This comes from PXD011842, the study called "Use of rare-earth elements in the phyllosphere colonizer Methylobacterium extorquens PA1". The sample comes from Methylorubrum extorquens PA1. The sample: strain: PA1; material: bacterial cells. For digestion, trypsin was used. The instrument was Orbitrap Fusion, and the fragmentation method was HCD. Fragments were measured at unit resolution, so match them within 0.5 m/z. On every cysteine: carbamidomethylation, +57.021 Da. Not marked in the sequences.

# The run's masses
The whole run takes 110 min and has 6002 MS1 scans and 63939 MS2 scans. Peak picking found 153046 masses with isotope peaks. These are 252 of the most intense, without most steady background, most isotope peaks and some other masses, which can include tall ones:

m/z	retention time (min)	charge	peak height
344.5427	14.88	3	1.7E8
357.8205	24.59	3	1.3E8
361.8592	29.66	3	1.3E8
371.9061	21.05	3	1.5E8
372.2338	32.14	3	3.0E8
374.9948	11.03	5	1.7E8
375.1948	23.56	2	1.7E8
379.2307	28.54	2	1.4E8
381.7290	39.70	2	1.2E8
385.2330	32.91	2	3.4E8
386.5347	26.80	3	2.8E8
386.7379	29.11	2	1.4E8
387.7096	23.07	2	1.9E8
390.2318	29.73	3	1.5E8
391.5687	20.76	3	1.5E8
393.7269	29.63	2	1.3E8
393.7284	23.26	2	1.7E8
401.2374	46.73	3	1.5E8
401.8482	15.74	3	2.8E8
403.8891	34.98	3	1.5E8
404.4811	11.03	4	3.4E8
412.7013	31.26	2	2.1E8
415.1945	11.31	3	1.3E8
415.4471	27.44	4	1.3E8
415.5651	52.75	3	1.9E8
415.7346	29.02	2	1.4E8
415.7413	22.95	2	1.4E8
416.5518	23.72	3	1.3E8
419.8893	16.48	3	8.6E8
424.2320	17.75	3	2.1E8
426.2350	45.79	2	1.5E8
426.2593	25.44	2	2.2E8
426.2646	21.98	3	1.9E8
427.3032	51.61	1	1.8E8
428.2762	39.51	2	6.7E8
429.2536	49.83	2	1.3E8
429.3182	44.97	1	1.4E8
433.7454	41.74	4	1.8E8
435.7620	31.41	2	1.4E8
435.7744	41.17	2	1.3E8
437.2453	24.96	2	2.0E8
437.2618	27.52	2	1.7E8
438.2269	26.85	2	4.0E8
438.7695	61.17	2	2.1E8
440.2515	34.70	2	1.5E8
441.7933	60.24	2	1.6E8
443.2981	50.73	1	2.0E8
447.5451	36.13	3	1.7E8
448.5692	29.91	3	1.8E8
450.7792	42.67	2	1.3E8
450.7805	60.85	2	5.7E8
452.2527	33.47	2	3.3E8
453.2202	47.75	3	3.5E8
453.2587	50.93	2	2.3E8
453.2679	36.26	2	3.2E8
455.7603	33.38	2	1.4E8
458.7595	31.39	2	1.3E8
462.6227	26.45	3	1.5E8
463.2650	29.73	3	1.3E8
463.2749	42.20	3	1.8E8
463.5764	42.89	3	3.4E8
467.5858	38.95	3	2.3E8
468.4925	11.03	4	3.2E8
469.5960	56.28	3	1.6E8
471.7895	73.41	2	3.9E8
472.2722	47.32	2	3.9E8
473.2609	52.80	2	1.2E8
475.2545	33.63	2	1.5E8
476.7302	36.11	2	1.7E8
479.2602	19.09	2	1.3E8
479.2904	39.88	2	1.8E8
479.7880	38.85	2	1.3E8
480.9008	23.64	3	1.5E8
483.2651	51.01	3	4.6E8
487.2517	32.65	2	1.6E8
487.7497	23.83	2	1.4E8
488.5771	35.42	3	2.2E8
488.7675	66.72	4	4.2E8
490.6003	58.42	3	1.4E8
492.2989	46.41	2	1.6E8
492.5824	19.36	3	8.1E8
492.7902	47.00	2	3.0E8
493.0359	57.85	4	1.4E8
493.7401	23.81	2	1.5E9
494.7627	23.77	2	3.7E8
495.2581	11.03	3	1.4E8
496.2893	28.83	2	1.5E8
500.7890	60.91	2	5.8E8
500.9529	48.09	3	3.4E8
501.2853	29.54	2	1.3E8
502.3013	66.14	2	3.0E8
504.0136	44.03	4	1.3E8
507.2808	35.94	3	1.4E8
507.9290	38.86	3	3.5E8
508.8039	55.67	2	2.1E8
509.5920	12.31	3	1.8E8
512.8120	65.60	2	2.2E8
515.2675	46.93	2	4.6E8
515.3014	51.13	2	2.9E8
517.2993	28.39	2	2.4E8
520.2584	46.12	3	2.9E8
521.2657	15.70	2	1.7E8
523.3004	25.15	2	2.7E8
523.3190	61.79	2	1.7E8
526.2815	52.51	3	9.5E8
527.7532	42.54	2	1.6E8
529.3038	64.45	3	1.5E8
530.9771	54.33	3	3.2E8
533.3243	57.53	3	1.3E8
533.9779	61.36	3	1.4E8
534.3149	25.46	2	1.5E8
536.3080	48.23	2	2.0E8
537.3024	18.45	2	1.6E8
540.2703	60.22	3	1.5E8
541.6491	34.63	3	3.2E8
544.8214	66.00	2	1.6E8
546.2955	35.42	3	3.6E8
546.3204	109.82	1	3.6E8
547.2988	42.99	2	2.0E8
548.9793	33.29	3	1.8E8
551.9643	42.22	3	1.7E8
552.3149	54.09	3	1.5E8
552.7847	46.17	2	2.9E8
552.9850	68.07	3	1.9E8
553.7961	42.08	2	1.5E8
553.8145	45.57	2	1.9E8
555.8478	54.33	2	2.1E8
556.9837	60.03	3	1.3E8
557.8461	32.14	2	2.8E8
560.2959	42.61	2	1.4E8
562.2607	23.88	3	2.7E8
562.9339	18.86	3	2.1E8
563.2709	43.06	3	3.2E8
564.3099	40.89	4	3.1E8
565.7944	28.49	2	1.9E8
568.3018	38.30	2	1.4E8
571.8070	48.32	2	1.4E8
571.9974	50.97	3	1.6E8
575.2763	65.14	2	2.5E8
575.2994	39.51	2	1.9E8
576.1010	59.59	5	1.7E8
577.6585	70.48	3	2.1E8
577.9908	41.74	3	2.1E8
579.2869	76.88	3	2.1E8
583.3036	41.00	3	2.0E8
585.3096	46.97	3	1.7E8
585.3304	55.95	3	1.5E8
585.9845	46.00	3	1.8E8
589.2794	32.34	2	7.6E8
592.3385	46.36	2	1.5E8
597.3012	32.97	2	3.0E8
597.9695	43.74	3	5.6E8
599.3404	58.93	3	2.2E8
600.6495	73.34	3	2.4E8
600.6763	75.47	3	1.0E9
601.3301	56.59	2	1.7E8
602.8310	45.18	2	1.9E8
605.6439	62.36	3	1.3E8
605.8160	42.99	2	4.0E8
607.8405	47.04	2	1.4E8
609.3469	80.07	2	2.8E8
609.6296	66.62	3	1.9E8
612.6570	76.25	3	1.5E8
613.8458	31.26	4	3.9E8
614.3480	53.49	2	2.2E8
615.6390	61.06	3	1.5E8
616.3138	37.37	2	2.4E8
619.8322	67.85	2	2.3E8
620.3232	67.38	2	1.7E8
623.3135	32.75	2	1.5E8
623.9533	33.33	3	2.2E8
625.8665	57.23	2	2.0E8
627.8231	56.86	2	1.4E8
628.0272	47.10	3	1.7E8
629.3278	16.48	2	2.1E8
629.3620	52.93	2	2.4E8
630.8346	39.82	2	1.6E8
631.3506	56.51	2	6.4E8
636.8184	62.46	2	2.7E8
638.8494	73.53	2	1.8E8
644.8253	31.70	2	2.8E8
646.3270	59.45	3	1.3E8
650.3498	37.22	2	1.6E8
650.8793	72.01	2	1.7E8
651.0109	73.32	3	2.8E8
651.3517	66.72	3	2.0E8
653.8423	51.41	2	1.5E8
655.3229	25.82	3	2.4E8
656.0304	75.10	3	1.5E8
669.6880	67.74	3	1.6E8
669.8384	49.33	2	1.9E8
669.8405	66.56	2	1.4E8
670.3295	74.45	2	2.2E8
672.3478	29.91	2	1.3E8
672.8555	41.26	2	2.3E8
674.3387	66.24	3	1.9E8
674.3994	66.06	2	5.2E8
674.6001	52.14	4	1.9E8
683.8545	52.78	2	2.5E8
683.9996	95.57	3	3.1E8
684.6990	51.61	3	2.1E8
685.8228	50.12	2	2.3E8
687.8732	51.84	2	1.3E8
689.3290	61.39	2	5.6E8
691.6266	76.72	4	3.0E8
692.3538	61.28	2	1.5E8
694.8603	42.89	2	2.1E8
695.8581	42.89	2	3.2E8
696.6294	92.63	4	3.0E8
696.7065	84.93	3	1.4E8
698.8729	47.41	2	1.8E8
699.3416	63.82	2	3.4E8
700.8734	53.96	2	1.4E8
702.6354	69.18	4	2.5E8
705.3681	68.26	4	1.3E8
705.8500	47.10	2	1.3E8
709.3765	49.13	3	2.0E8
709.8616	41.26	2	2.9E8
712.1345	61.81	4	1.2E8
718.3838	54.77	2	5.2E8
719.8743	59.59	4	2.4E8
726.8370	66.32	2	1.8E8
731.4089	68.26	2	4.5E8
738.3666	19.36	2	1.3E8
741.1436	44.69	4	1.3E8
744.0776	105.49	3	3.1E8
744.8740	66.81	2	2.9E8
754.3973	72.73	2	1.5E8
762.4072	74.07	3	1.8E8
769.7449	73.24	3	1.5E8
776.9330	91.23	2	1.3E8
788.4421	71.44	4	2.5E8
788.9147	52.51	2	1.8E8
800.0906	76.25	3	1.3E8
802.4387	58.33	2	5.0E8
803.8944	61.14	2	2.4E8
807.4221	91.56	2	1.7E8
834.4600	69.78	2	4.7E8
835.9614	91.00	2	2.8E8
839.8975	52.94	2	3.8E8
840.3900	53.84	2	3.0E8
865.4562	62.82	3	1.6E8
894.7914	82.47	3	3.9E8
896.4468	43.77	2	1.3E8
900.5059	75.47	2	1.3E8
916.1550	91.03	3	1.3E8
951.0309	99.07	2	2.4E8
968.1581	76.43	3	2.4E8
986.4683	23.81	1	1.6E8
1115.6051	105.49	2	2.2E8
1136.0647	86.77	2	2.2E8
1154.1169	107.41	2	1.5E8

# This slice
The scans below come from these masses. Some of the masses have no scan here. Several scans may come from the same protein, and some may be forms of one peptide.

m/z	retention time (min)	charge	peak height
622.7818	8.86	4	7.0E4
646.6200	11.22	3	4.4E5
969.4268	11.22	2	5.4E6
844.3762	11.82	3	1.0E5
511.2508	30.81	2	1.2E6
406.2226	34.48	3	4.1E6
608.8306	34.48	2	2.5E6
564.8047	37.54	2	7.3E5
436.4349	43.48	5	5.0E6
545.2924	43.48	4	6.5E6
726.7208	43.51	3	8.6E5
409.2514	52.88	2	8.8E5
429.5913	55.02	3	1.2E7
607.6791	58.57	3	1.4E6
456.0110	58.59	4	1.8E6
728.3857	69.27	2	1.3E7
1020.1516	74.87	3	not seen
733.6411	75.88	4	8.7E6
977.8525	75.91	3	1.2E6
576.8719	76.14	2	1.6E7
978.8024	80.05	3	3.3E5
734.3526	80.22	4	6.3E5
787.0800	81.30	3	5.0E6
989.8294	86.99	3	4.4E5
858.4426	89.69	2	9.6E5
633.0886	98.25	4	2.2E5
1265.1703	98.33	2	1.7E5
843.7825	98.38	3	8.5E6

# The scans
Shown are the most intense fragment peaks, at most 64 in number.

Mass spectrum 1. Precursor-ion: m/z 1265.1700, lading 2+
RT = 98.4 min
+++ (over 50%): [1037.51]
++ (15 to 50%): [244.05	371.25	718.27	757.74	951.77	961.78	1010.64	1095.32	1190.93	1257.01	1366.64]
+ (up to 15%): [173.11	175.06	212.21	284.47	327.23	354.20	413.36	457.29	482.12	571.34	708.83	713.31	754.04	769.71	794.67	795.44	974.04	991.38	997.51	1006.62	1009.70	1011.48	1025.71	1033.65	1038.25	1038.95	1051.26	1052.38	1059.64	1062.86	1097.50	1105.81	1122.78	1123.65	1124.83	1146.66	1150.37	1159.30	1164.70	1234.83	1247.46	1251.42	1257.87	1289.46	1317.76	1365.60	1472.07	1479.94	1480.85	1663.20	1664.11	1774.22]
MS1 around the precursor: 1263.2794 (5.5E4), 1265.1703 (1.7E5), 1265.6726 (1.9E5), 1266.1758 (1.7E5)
Peptide: NVQDPLAEAILSGVIHDGETVPVR [90%]
Peaks accounted for:
175.06,y1
354.20,y3-NH3
371.25,y3
457.29,b4
571.34,y5
991.38,y9-H2O
1009.70,y9
1033.65,b10-H2O
1037.51,y20++
1051.26,b10
1052.38,b10 isotope
1122.78,y10
1146.66,b11-H2O
1164.70,b11
1251.42,b12
1257.01,precursor-NH3++
1365.60,y13

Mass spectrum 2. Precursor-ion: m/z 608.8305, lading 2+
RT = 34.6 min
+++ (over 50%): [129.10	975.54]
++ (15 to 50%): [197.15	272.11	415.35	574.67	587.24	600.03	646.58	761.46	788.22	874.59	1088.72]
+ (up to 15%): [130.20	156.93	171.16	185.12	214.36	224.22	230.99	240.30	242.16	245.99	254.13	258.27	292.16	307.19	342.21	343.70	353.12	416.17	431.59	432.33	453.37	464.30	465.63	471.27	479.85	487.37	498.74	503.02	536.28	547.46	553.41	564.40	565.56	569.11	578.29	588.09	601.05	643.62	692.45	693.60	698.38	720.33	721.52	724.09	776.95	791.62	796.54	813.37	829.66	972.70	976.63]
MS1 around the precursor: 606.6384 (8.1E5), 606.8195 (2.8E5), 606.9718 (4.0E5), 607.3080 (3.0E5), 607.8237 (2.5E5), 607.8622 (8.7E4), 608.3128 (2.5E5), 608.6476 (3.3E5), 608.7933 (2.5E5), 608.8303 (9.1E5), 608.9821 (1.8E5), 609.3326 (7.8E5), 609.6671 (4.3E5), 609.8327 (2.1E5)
Peptide: KITLDVDGEAR [99%]
Peaks accounted for:
214.36,a2
224.22,b2-H2O
242.16,b2
415.35,y4-NH3
432.33,y4
547.46,y5
553.41,b5-H2O
600.03,precursor-H2O++
646.58,y6
761.46,y7
874.59,y8
975.54,y9
976.63,y9 isotope
1088.72,y10

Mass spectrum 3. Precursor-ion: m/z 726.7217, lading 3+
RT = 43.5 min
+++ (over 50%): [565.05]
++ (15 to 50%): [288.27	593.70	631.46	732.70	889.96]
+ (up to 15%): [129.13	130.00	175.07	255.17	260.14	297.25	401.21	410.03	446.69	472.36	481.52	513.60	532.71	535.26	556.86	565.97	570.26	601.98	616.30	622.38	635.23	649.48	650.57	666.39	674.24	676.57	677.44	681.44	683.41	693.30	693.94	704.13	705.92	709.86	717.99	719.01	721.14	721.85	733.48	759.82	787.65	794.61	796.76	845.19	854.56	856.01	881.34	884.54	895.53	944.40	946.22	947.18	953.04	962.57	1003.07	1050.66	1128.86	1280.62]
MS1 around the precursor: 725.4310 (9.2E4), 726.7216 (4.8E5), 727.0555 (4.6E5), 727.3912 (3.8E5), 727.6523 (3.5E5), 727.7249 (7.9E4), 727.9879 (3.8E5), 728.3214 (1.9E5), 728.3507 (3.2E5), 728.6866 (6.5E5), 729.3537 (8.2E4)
Peptide: TWLADKGYDPAYGARPLKR [99%]
Peaks accounted for:
175.07,y1
260.14,a2
288.27,b2
401.21,b3
472.36,b4
513.60,y4
565.05,y10++
593.70,y16+++
622.38,y11++
631.46,y17+++
693.30,y18+++
704.13,y12++
721.14,precursor-H2O+++
732.70,y13++
796.76,y14++
889.96,y16++
946.22,y17++
1050.66,b9
1128.86,y10

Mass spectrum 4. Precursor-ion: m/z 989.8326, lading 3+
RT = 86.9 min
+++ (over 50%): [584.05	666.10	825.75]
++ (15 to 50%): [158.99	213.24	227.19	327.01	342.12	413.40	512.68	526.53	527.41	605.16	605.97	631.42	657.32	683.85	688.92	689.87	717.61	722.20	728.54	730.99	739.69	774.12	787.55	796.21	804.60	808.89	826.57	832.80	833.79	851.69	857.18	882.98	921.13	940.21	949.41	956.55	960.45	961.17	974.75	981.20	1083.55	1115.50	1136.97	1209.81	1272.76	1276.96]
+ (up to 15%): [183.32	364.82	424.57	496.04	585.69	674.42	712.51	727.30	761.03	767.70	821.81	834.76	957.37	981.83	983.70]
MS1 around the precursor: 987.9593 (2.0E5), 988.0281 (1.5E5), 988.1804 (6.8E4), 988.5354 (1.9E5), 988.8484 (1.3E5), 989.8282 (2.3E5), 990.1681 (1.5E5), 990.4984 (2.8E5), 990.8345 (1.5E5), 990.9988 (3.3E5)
Peptide: QGRFDTVPNDAEFIPLPEDPPPVRYP at M+1 [90%]
Peaks accounted for:
364.82,y6++
413.40,y7++
584.05,y10++
631.42,y5
666.10,b12++
728.54,y6
739.69,b13++
796.21,b14++
804.60,b7
825.75,y7
826.57,y7 isotope
983.70,precursor-H2O+++

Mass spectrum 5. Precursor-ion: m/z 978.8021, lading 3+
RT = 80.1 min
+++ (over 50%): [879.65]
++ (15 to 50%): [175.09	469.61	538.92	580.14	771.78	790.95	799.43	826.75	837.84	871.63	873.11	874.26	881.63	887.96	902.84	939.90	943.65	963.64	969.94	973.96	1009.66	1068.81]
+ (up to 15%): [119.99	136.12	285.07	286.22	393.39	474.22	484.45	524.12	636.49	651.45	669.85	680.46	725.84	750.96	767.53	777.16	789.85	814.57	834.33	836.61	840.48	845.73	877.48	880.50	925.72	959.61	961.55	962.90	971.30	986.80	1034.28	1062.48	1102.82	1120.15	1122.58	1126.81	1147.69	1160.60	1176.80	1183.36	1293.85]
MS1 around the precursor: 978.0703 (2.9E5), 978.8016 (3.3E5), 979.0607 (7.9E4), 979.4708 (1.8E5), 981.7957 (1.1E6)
Peptide: SWHSADDPIPGDHFSCDAIQTLIVPR [90%]
Peaks accounted for:
393.39,b3-H2O
484.45,y4
789.85,y21+++
799.43,b7
826.75,y7
939.90,y8
1009.66,b9
1068.81,y19++

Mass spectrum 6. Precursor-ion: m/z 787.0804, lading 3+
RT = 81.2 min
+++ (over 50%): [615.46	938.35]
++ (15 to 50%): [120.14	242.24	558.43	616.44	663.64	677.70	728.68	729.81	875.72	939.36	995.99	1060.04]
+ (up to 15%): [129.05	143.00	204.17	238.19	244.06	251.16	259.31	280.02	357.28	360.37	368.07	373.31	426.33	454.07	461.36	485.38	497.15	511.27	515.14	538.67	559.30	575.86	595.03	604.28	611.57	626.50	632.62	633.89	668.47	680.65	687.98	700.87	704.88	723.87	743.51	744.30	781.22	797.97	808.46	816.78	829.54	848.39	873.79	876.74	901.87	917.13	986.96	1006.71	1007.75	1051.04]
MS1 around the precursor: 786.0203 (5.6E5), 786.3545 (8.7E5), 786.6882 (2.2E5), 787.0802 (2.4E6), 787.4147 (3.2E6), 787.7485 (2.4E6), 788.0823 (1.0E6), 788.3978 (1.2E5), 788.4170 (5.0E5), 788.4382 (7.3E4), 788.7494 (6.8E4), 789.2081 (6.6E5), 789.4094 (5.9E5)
Peptide: AGLQDPNRPIGSFMFLGPTGVGK [99%]
Peaks accounted for:
120.14,Imm-F
129.05,b2
204.17,y2
242.24,b3
280.02,y6++
360.37,y4
461.36,y5
485.38,b5
558.43,y6
595.03,b12-H2O++
604.28,b12++
615.46,y7
616.44,y7 isotope
668.47,a7 or b13-H2O++
677.70,b13++
728.68,y8
729.81,y8 isotope
781.22,precursor-H2O+++
816.78,b15++
875.72,y9
876.74,y9 isotope
901.87,b17++
938.35,y18++
995.99,y19++
1006.71,y10
1007.75,y10 isotope
1060.04,y20++

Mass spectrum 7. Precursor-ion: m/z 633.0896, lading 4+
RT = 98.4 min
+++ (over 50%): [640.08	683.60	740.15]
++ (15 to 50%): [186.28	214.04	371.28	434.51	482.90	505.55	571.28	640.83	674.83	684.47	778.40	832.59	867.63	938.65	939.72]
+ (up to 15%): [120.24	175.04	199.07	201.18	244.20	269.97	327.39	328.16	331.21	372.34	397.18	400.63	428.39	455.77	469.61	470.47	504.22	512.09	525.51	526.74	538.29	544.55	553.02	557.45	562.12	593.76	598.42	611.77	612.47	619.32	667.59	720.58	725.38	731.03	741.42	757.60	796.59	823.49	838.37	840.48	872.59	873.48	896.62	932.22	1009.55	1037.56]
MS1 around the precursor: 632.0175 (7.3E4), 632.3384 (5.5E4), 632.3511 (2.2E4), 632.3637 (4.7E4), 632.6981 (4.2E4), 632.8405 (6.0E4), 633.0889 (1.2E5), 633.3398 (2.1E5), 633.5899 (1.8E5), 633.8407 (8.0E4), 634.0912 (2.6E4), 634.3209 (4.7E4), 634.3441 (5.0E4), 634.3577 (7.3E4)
The same neutral mass as scan 1, at another charge and at about the same time. Shared peaks include scan 1's y1, y3, y5, y9 and y20++.
Peptide: NVQDPLAEAILSGVIHDGETVPVR [99%]
Peaks accounted for:
175.04,y1
186.28,a2 or y3++
214.04,b2
371.28,y3
372.34,y3 isotope
434.51,b8++
470.47,y4
505.55,y9++
562.12,y10++
571.28,y5
640.08,y12++
683.60,y13++
740.15,y14++
757.60,y7
796.59,y15++
867.63,b8
872.59,y8
873.48,y8 isotope
896.62,y17++
932.22,y18++
938.65,b9
1009.55,y9
1037.56,y20++

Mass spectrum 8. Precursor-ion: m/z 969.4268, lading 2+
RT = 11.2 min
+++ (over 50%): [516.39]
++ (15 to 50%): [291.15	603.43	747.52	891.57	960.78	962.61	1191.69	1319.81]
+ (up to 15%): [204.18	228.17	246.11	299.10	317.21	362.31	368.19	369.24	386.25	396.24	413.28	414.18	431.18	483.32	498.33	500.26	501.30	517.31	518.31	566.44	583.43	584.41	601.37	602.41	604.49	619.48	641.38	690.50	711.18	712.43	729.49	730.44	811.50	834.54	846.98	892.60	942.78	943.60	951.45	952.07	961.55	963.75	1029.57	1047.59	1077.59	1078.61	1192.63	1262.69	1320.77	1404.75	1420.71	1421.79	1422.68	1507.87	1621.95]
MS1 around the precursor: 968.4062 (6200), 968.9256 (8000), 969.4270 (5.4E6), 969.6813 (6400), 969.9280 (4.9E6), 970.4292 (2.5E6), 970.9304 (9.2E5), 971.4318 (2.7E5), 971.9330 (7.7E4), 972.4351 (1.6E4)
Peptide: SGTANSTGANDAGSGSSPGASGK [99%]
Peaks accounted for:
204.18,y2
228.17,b3-H2O
246.11,b3
291.15,y3
317.21,b4
362.31,y4
413.28,b5-H2O
431.18,b5
498.33,y6-H2O
500.26,b6-H2O
516.39,y6
517.31,y6 isotope
601.37,b7-H2O
603.43,y7
604.49,y7 isotope
619.48,b7
690.50,y8
711.18,y17++
747.52,y9 or b9
811.50,y19++
834.54,y10
846.98,y20++
891.57,y11
892.60,y11 isotope
960.78,precursor-H2O++
962.61,y12
963.75,y12 isotope
1029.57,b12-H2O
1047.59,b12
1077.59,y13
1078.61,y13 isotope
1191.69,y14
1192.63,y14 isotope
1262.69,y15
1319.81,y16
1320.77,y16 isotope
1404.75,b17-H2O
1420.71,y17
1421.79,y17 isotope
1422.68,b17
1507.87,y18
1621.95,y19

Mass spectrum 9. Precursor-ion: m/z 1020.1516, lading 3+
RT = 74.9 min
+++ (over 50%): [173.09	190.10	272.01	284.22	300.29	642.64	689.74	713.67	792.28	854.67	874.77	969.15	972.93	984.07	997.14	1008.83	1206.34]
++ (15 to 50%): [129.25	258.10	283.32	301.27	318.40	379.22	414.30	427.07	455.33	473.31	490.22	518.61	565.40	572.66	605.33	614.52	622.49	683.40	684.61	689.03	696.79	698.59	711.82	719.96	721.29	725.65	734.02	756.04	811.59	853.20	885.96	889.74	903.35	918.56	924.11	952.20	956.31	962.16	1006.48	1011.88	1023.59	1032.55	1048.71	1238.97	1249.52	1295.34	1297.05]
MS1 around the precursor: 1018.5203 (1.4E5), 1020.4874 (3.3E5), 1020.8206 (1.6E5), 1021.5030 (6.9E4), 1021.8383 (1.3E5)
Peptide: no reliable match

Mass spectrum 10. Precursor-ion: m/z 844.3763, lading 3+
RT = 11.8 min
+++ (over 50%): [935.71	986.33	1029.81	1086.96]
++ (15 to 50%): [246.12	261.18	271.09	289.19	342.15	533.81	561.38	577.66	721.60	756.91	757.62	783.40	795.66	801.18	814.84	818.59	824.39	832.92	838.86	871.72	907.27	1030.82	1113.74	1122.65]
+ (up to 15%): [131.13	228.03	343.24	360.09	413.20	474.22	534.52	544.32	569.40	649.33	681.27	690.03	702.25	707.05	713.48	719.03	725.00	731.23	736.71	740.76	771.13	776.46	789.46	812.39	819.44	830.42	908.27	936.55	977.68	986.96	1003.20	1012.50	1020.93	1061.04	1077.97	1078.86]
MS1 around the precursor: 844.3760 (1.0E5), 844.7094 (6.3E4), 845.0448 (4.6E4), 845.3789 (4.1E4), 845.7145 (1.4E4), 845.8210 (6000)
Peptide: [+43.0058]-SGTANSTGANDAGSGSSPGASGKGHEAR [80%]; or something else [20%]
Peaks accounted for:
131.13,b1
246.12,y2
261.18,a3
271.09,b3-H2O
289.19,b3
342.15,b4-H2O
360.09,b4
474.22,b5
533.81,y11++
544.32,b6-NH3
561.38,b6
569.40,y5
649.33,y14++
690.03,b16++
702.25,b8-NH3
721.60,y16++
756.91,y17++
814.84,y18++
824.39,y8-NH3
871.72,y19++
907.27,y20++
935.71,y21++
986.33,y22++
1029.81,y23++
1086.96,y24++

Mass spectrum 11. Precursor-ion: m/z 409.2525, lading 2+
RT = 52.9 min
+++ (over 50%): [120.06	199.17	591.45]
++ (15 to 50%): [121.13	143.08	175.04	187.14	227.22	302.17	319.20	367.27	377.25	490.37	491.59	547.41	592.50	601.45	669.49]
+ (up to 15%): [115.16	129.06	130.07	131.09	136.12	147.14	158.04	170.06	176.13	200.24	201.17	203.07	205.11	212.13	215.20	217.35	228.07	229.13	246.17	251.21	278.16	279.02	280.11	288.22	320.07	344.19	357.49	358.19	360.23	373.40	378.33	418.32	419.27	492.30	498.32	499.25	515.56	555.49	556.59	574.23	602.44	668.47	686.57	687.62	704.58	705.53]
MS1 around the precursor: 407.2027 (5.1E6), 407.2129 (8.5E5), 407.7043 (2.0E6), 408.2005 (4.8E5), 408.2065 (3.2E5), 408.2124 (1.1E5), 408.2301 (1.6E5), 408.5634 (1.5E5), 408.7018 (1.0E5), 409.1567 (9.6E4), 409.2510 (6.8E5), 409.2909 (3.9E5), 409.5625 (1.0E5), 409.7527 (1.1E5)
Peptide: LLTLMAR [98%]
Peaks accounted for:
175.04,y1
199.17,a2
227.22,b2
246.17,y2
360.23,y3-NH3
377.25,y3
378.33,y3 isotope
490.37,y4
591.45,y5
592.50,y5 isotope
704.58,y6

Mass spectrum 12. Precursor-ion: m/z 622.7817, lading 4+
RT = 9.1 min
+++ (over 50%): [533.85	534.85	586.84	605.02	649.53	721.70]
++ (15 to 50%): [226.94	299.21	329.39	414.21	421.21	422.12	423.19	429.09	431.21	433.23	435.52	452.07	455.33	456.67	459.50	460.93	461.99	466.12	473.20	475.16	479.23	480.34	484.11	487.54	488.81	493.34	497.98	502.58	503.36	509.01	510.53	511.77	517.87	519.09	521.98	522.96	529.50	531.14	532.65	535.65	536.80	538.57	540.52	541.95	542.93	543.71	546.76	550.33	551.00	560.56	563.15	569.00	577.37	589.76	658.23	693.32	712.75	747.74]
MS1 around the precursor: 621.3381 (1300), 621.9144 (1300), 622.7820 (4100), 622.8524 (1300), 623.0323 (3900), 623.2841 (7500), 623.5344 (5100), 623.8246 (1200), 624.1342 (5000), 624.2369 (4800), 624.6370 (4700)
Peptide: SGTANSTGANDAGSGSSPGASGKGHEAR [99%]
Peaks accounted for:
299.21,b4-H2O
431.21,b5
649.53,y14++
693.32,y15++
721.70,y16++

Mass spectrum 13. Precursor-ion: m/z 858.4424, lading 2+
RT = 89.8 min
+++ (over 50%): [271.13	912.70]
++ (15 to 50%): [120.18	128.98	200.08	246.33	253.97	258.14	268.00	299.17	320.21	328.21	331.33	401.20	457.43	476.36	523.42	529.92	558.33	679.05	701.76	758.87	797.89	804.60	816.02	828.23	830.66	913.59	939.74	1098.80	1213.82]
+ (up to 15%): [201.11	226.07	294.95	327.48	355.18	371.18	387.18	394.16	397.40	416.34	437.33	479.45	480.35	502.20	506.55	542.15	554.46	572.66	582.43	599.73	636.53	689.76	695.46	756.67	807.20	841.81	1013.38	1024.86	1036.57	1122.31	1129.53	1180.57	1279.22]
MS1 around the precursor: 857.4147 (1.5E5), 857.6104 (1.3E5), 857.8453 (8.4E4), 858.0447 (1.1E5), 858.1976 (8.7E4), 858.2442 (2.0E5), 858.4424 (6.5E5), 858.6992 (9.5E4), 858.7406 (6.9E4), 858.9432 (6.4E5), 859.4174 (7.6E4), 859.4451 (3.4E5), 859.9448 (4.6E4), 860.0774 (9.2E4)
Peptide: AAGVGFDWPDAAQVLAK [90%]
Peaks accounted for:
120.18,Imm-F
200.08,b3
271.13,a4
299.17,b4
328.21,a5
331.33,y3
558.33,y5
804.60,b8
912.70,y9
913.59,y9 isotope
1098.80,y10
1213.82,y11

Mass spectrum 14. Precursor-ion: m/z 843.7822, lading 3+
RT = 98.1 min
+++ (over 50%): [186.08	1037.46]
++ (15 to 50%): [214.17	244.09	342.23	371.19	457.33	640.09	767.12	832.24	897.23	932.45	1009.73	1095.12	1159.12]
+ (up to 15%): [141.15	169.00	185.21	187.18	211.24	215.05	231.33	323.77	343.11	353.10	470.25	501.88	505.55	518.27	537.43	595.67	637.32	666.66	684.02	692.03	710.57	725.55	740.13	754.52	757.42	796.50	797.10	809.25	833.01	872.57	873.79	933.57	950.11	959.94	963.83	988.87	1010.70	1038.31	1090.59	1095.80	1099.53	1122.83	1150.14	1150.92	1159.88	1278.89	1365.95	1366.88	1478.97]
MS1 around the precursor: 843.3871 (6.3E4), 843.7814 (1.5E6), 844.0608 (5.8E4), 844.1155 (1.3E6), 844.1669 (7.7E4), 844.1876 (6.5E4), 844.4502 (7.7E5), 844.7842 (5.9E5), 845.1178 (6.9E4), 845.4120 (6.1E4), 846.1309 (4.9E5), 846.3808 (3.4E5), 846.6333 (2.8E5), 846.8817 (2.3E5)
Same neutral mass as scan 1, in a different charge state and at about the same time. Recurring here: that scan's b4, y3, y9, y10, y13 and y20++.
Peptide: NVQDPLAEAILSGVIHDGETVPVR [99%]
Peaks accounted for:
186.08,a2
214.17,b2
342.23,b3
371.19,y3
457.33,b4
470.25,y4
505.55,y9++
537.43,b5-NH3
640.09,y12++
740.13,y14++
757.42,y7
796.50,y15++
832.24,y16++
872.57,y8
932.45,y18++
988.87,y19++
1009.73,y9
1010.70,y9 isotope
1037.46,y20++
1122.83,y10
1278.89,y12
1365.95,y13
1478.97,y14

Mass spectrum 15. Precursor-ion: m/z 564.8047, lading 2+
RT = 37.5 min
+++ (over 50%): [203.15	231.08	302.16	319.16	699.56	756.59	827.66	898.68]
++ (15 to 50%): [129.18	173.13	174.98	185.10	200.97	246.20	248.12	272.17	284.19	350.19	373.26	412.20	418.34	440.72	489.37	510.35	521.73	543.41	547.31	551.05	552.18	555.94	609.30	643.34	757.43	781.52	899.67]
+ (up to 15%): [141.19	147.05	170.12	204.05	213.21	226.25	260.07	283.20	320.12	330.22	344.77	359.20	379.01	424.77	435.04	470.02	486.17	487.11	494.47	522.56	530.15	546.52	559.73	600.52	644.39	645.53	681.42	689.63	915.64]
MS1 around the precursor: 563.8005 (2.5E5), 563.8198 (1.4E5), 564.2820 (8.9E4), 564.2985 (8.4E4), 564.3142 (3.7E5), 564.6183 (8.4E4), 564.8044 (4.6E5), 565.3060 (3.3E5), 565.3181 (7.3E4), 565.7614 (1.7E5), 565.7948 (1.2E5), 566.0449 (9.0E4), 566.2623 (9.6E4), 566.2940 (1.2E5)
Peptide: TEAAGPLAGVSR [99%]
Peaks accounted for:
203.15,a2
213.21,b2-H2O
231.08,b2
284.19,b3-H2O
302.16,b3
373.26,b4
379.01,y8++
412.20,b5-H2O
418.34,y4
489.37,y5
555.94,precursor-H2O++
699.56,y7
756.59,y8
757.43,y8 isotope
827.66,y9
898.68,y10
899.67,y10 isotope

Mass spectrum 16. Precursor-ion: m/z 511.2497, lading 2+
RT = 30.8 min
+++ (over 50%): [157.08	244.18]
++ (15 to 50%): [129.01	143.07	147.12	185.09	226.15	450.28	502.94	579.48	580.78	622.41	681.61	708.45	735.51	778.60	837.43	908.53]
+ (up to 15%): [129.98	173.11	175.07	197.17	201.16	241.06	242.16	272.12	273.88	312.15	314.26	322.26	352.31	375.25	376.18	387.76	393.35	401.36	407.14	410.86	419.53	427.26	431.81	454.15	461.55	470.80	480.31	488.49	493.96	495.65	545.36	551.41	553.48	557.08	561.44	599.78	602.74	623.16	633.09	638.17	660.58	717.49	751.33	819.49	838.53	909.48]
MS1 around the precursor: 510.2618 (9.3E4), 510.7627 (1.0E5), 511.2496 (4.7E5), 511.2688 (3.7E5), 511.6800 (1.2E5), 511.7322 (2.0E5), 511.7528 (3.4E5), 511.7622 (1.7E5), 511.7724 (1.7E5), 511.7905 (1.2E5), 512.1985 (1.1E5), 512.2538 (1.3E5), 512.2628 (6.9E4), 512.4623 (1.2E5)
Peptide: IAEEEGAFR [99%]
Peaks accounted for:
157.08,a2 or y1-H2O
175.07,y1
185.09,b2
314.26,b3
322.26,y2
375.25,y3-H2O
393.35,y3
450.28,y4
561.44,y5-H2O
579.48,y5
708.45,y6
837.43,y7
838.53,y7 isotope
908.53,y8
909.48,y8 isotope

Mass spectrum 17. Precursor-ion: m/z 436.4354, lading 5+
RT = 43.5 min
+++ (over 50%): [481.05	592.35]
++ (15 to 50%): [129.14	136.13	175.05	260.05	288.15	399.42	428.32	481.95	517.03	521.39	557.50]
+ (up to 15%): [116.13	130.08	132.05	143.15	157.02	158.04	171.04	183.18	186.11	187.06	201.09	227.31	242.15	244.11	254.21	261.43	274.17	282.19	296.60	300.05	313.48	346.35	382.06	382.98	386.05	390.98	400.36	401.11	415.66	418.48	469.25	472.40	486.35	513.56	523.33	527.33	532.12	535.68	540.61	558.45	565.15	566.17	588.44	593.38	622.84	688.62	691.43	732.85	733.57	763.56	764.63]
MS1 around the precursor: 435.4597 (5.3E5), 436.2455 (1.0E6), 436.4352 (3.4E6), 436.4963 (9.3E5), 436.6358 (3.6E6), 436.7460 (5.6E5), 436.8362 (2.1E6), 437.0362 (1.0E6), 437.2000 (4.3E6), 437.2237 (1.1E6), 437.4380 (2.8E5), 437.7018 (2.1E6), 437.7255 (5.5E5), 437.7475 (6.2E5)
The same neutral mass as scan 3, at another charge and at about the same time. Shared peaks include scan 3's b2, b3, b4, y1 and y11++.
Peptide: TWLADKGYDPAYGARPLKR [99%]
Peaks accounted for:
136.13,Imm-Y
158.04,y1-NH3
175.05,y1
260.05,a2
288.15,b2
399.42,y7++
401.11,b3
472.40,b4
481.05,y8++
565.15,y10++ or b10-H2O++
622.84,y11++
691.43,b12++

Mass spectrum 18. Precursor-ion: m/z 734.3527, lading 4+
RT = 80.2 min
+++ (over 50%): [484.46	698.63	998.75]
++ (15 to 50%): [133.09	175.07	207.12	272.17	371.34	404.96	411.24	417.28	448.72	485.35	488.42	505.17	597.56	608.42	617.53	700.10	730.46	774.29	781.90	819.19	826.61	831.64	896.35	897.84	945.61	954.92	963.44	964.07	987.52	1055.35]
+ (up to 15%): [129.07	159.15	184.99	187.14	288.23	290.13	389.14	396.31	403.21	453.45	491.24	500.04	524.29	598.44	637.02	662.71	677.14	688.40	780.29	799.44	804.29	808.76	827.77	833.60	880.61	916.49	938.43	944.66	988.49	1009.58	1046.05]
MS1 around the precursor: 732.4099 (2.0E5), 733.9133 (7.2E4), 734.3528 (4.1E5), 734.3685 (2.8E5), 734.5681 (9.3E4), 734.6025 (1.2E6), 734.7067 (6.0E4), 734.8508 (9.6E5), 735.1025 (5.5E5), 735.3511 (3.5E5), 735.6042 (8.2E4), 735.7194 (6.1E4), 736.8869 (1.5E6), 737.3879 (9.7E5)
Same neutral mass as scan 5, in a different charge state and at about the same time. The peaks in common include that scan's b7, b9, y4 and y7.
Peptide: SWHSADDPIPGDHFSCDAIQTLIVPR [99%]
Peaks accounted for:
159.15,Imm-W
175.07,y1
272.17,y2
371.34,y3
411.24,b3
448.72,b8++
484.46,y4
485.35,y4 isotope
597.56,y5
598.44,y5 isotope
698.63,y6
781.90,b14++
799.44,b7
826.61,y7
827.77,y7 isotope
896.35,b8
998.75,b18++
1009.58,b9
1055.35,b19++

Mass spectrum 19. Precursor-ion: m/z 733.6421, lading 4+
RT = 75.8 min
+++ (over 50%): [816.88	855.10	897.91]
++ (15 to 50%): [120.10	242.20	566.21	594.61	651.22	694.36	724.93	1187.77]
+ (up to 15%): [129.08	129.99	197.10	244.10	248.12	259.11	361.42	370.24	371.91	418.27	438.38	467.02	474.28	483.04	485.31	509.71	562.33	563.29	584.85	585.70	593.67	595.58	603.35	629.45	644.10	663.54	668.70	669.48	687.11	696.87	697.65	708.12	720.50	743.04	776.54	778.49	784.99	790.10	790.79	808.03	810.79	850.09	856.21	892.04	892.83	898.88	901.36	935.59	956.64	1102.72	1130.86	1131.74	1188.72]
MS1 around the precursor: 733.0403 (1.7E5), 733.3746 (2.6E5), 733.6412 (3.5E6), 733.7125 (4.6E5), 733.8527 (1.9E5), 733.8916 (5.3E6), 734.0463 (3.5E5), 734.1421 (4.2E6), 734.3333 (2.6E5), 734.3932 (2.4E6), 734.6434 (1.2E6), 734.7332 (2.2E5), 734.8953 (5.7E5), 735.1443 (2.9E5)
Against scan 6, this peptide measures about 572.32 Da heavier. The peaks in common include that scan's b3 and b5. Moved by the same mass, divided by the ion's charge: scan 6's y2 to 776.54 (y7 here), y6 to 1130.86 (y11 here), y6++ to 566.21 (y11++ here), y7 to 1187.77 (y12 here).
Peptide: AGLQDPNRPIGSFMFLGPTGVGKTELTK [99%]
Peaks accounted for:
120.10,Imm-F
242.20,b3
248.12,y2
361.42,y3
370.24,b4
438.38,y8++
467.02,y9++
485.31,b5
566.21,y11++
594.61,y12++
651.22,y13++
694.36,y20+++
743.04,b14++
776.54,y7
790.10,y15++
816.88,b15++ or y23+++
855.10,y24+++
897.91,y25+++
901.36,b17++
935.59,y18++
1102.72,b11-NH3
1130.86,y11
1131.74,y11 isotope
1187.77,y12

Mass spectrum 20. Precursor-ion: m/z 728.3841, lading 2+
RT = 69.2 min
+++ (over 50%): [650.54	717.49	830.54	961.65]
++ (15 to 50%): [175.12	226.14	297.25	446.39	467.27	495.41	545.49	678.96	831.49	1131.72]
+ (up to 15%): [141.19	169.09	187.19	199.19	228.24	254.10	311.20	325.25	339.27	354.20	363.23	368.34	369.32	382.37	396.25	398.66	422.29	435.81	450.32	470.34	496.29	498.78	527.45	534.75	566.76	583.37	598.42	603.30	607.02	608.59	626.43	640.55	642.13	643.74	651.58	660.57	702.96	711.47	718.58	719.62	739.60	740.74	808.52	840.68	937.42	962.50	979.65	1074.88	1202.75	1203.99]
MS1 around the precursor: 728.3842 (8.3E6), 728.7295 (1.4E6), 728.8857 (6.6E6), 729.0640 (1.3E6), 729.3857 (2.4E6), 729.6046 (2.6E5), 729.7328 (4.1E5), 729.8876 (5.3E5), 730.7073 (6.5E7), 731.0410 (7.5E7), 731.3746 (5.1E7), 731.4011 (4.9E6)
Peptide: VGPAGLMIGDVAAER [99%]
Peaks accounted for:
175.12,y1
226.14,a3
297.25,a4
325.25,b4
382.37,b5
446.39,y4
495.41,b6
496.29,b6 isotope
527.45,y5-H2O
545.49,y5
598.42,a7
626.43,b7
650.54,y13++
660.57,y6
678.96,y14++
711.47,a8
717.49,y7
718.58,y7 isotope
739.60,b8
830.54,y8
831.49,y8 isotope
961.65,y9
962.50,y9 isotope
1074.88,y10
1131.72,y11
1202.75,y12

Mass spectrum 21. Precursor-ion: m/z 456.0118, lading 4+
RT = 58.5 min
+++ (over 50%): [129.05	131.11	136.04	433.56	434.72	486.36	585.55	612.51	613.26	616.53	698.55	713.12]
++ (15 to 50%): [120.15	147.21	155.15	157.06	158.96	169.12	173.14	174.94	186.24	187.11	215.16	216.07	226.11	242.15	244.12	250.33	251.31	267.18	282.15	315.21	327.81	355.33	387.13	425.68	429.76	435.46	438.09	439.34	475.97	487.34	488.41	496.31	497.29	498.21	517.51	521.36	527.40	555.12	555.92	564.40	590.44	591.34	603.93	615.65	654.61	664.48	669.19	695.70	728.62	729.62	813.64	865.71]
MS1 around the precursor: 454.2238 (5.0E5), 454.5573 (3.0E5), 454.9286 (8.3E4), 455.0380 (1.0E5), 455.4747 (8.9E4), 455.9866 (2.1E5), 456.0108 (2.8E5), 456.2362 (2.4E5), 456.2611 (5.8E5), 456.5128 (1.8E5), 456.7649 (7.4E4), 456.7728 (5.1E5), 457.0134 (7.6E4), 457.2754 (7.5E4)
Peptide: LQGVSINDKHIEVIVR at M+1 [85%]; or something else [15%]
Peaks accounted for:
242.15,b2
486.36,y4
487.34,y4 isotope
527.40,y14+++
555.12,y9++
615.65,y5
728.62,y6
729.62,y6 isotope
865.71,y7

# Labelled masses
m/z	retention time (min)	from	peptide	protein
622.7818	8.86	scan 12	SGTANSTGANDAGSGSSPGASGKGHEAR	Lipoprotein (A0A1S1P2C3)
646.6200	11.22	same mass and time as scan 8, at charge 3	SGTANSTGANDAGSGSSPGASGK	Lipoprotein (A0A1S1P2C3)
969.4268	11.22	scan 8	SGTANSTGANDAGSGSSPGASGK	Lipoprotein (A0A1S1P2C3)
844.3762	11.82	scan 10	[+43.0058]-SGTANSTGANDAGSGSSPGASGKGHEAR (uncertain)	Lipoprotein (A0A1S1P2C3), if the peptide is right
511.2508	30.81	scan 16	IAEEEGAFR	Nucleoside triphosphate pyrophosphohydrolase (B7L2L3)
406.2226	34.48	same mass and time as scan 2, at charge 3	KITLDVDGEAR	clpB
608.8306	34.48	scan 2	KITLDVDGEAR	clpB
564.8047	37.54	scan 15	TEAAGPLAGVSR	Nucleoside triphosphate pyrophosphohydrolase (B7L2L3)
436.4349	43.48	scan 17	TWLADKGYDPAYGARPLKR	clpB
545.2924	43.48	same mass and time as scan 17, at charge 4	TWLADKGYDPAYGARPLKR	clpB
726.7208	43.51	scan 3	TWLADKGYDPAYGARPLKR	clpB
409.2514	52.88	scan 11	LLTLMAR	Nucleoside triphosphate pyrophosphohydrolase (B7L2L3)
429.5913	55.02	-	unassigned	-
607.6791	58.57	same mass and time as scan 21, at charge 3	LQGVSINDKHIEVIVR at M+1	rpoC
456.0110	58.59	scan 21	LQGVSINDKHIEVIVR at M+1	rpoC
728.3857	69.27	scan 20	VGPAGLMIGDVAAER	clpB
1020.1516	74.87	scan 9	unassigned	-
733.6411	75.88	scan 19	AGLQDPNRPIGSFMFLGPTGVGKTELTK	clpB
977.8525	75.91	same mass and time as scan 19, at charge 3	AGLQDPNRPIGSFMFLGPTGVGKTELTK	clpB
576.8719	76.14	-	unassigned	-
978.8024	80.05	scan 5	SWHSADDPIPGDHFSCDAIQTLIVPR	Pirin family protein (A0AAX3WF45)
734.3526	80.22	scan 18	SWHSADDPIPGDHFSCDAIQTLIVPR	Pirin family protein (A0AAX3WF45)
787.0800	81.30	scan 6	AGLQDPNRPIGSFMFLGPTGVGK	clpB
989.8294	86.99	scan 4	QGRFDTVPNDAEFIPLPEDPPPVRYP at M+1	Pirin family protein (A0AAX3WF45)
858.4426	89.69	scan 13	AAGVGFDWPDAAQVLAK	Nucleoside triphosphate pyrophosphohydrolase (B7L2L3)
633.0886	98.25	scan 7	NVQDPLAEAILSGVIHDGETVPVR	clpB
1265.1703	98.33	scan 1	NVQDPLAEAILSGVIHDGETVPVR	clpB
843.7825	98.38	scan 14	NVQDPLAEAILSGVIHDGETVPVR	clpB

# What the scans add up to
- Scans 1, 2, 3, 6, 7, 14, 17, 19 and 20: 6 peptides of Chaperone protein ClpB (clpB, A0A1S1P2S4, Methylorubrum extorquens). These scans cover residues 593-620, 794-823 and 828-866 of its 874 residues.
- Scans 4, 5 and 18: 2 peptides of Pirin family protein (KEC54_00735, A0AAX3WF45, Methylorubrum extorquens). These scans cover residues 2-27 and 287-312 of its 312 residues.
- Scans 8 and 12: 2 peptides of Lipoprotein (BK022_19485, A0A1S1P2C3, Methylorubrum extorquens). These scans cover residues 64-91 of its 91 residues. Scan 10 may belong here too.
- Scans 11, 13, 15 and 16: 4 peptides of Nucleoside triphosphate pyrophosphohydrolase (Mchl_4281, B7L2L3, Methylorubrum extorquens). These scans cover residues 9-15, 74-82, 142-153 and 168-184 of its 276 residues.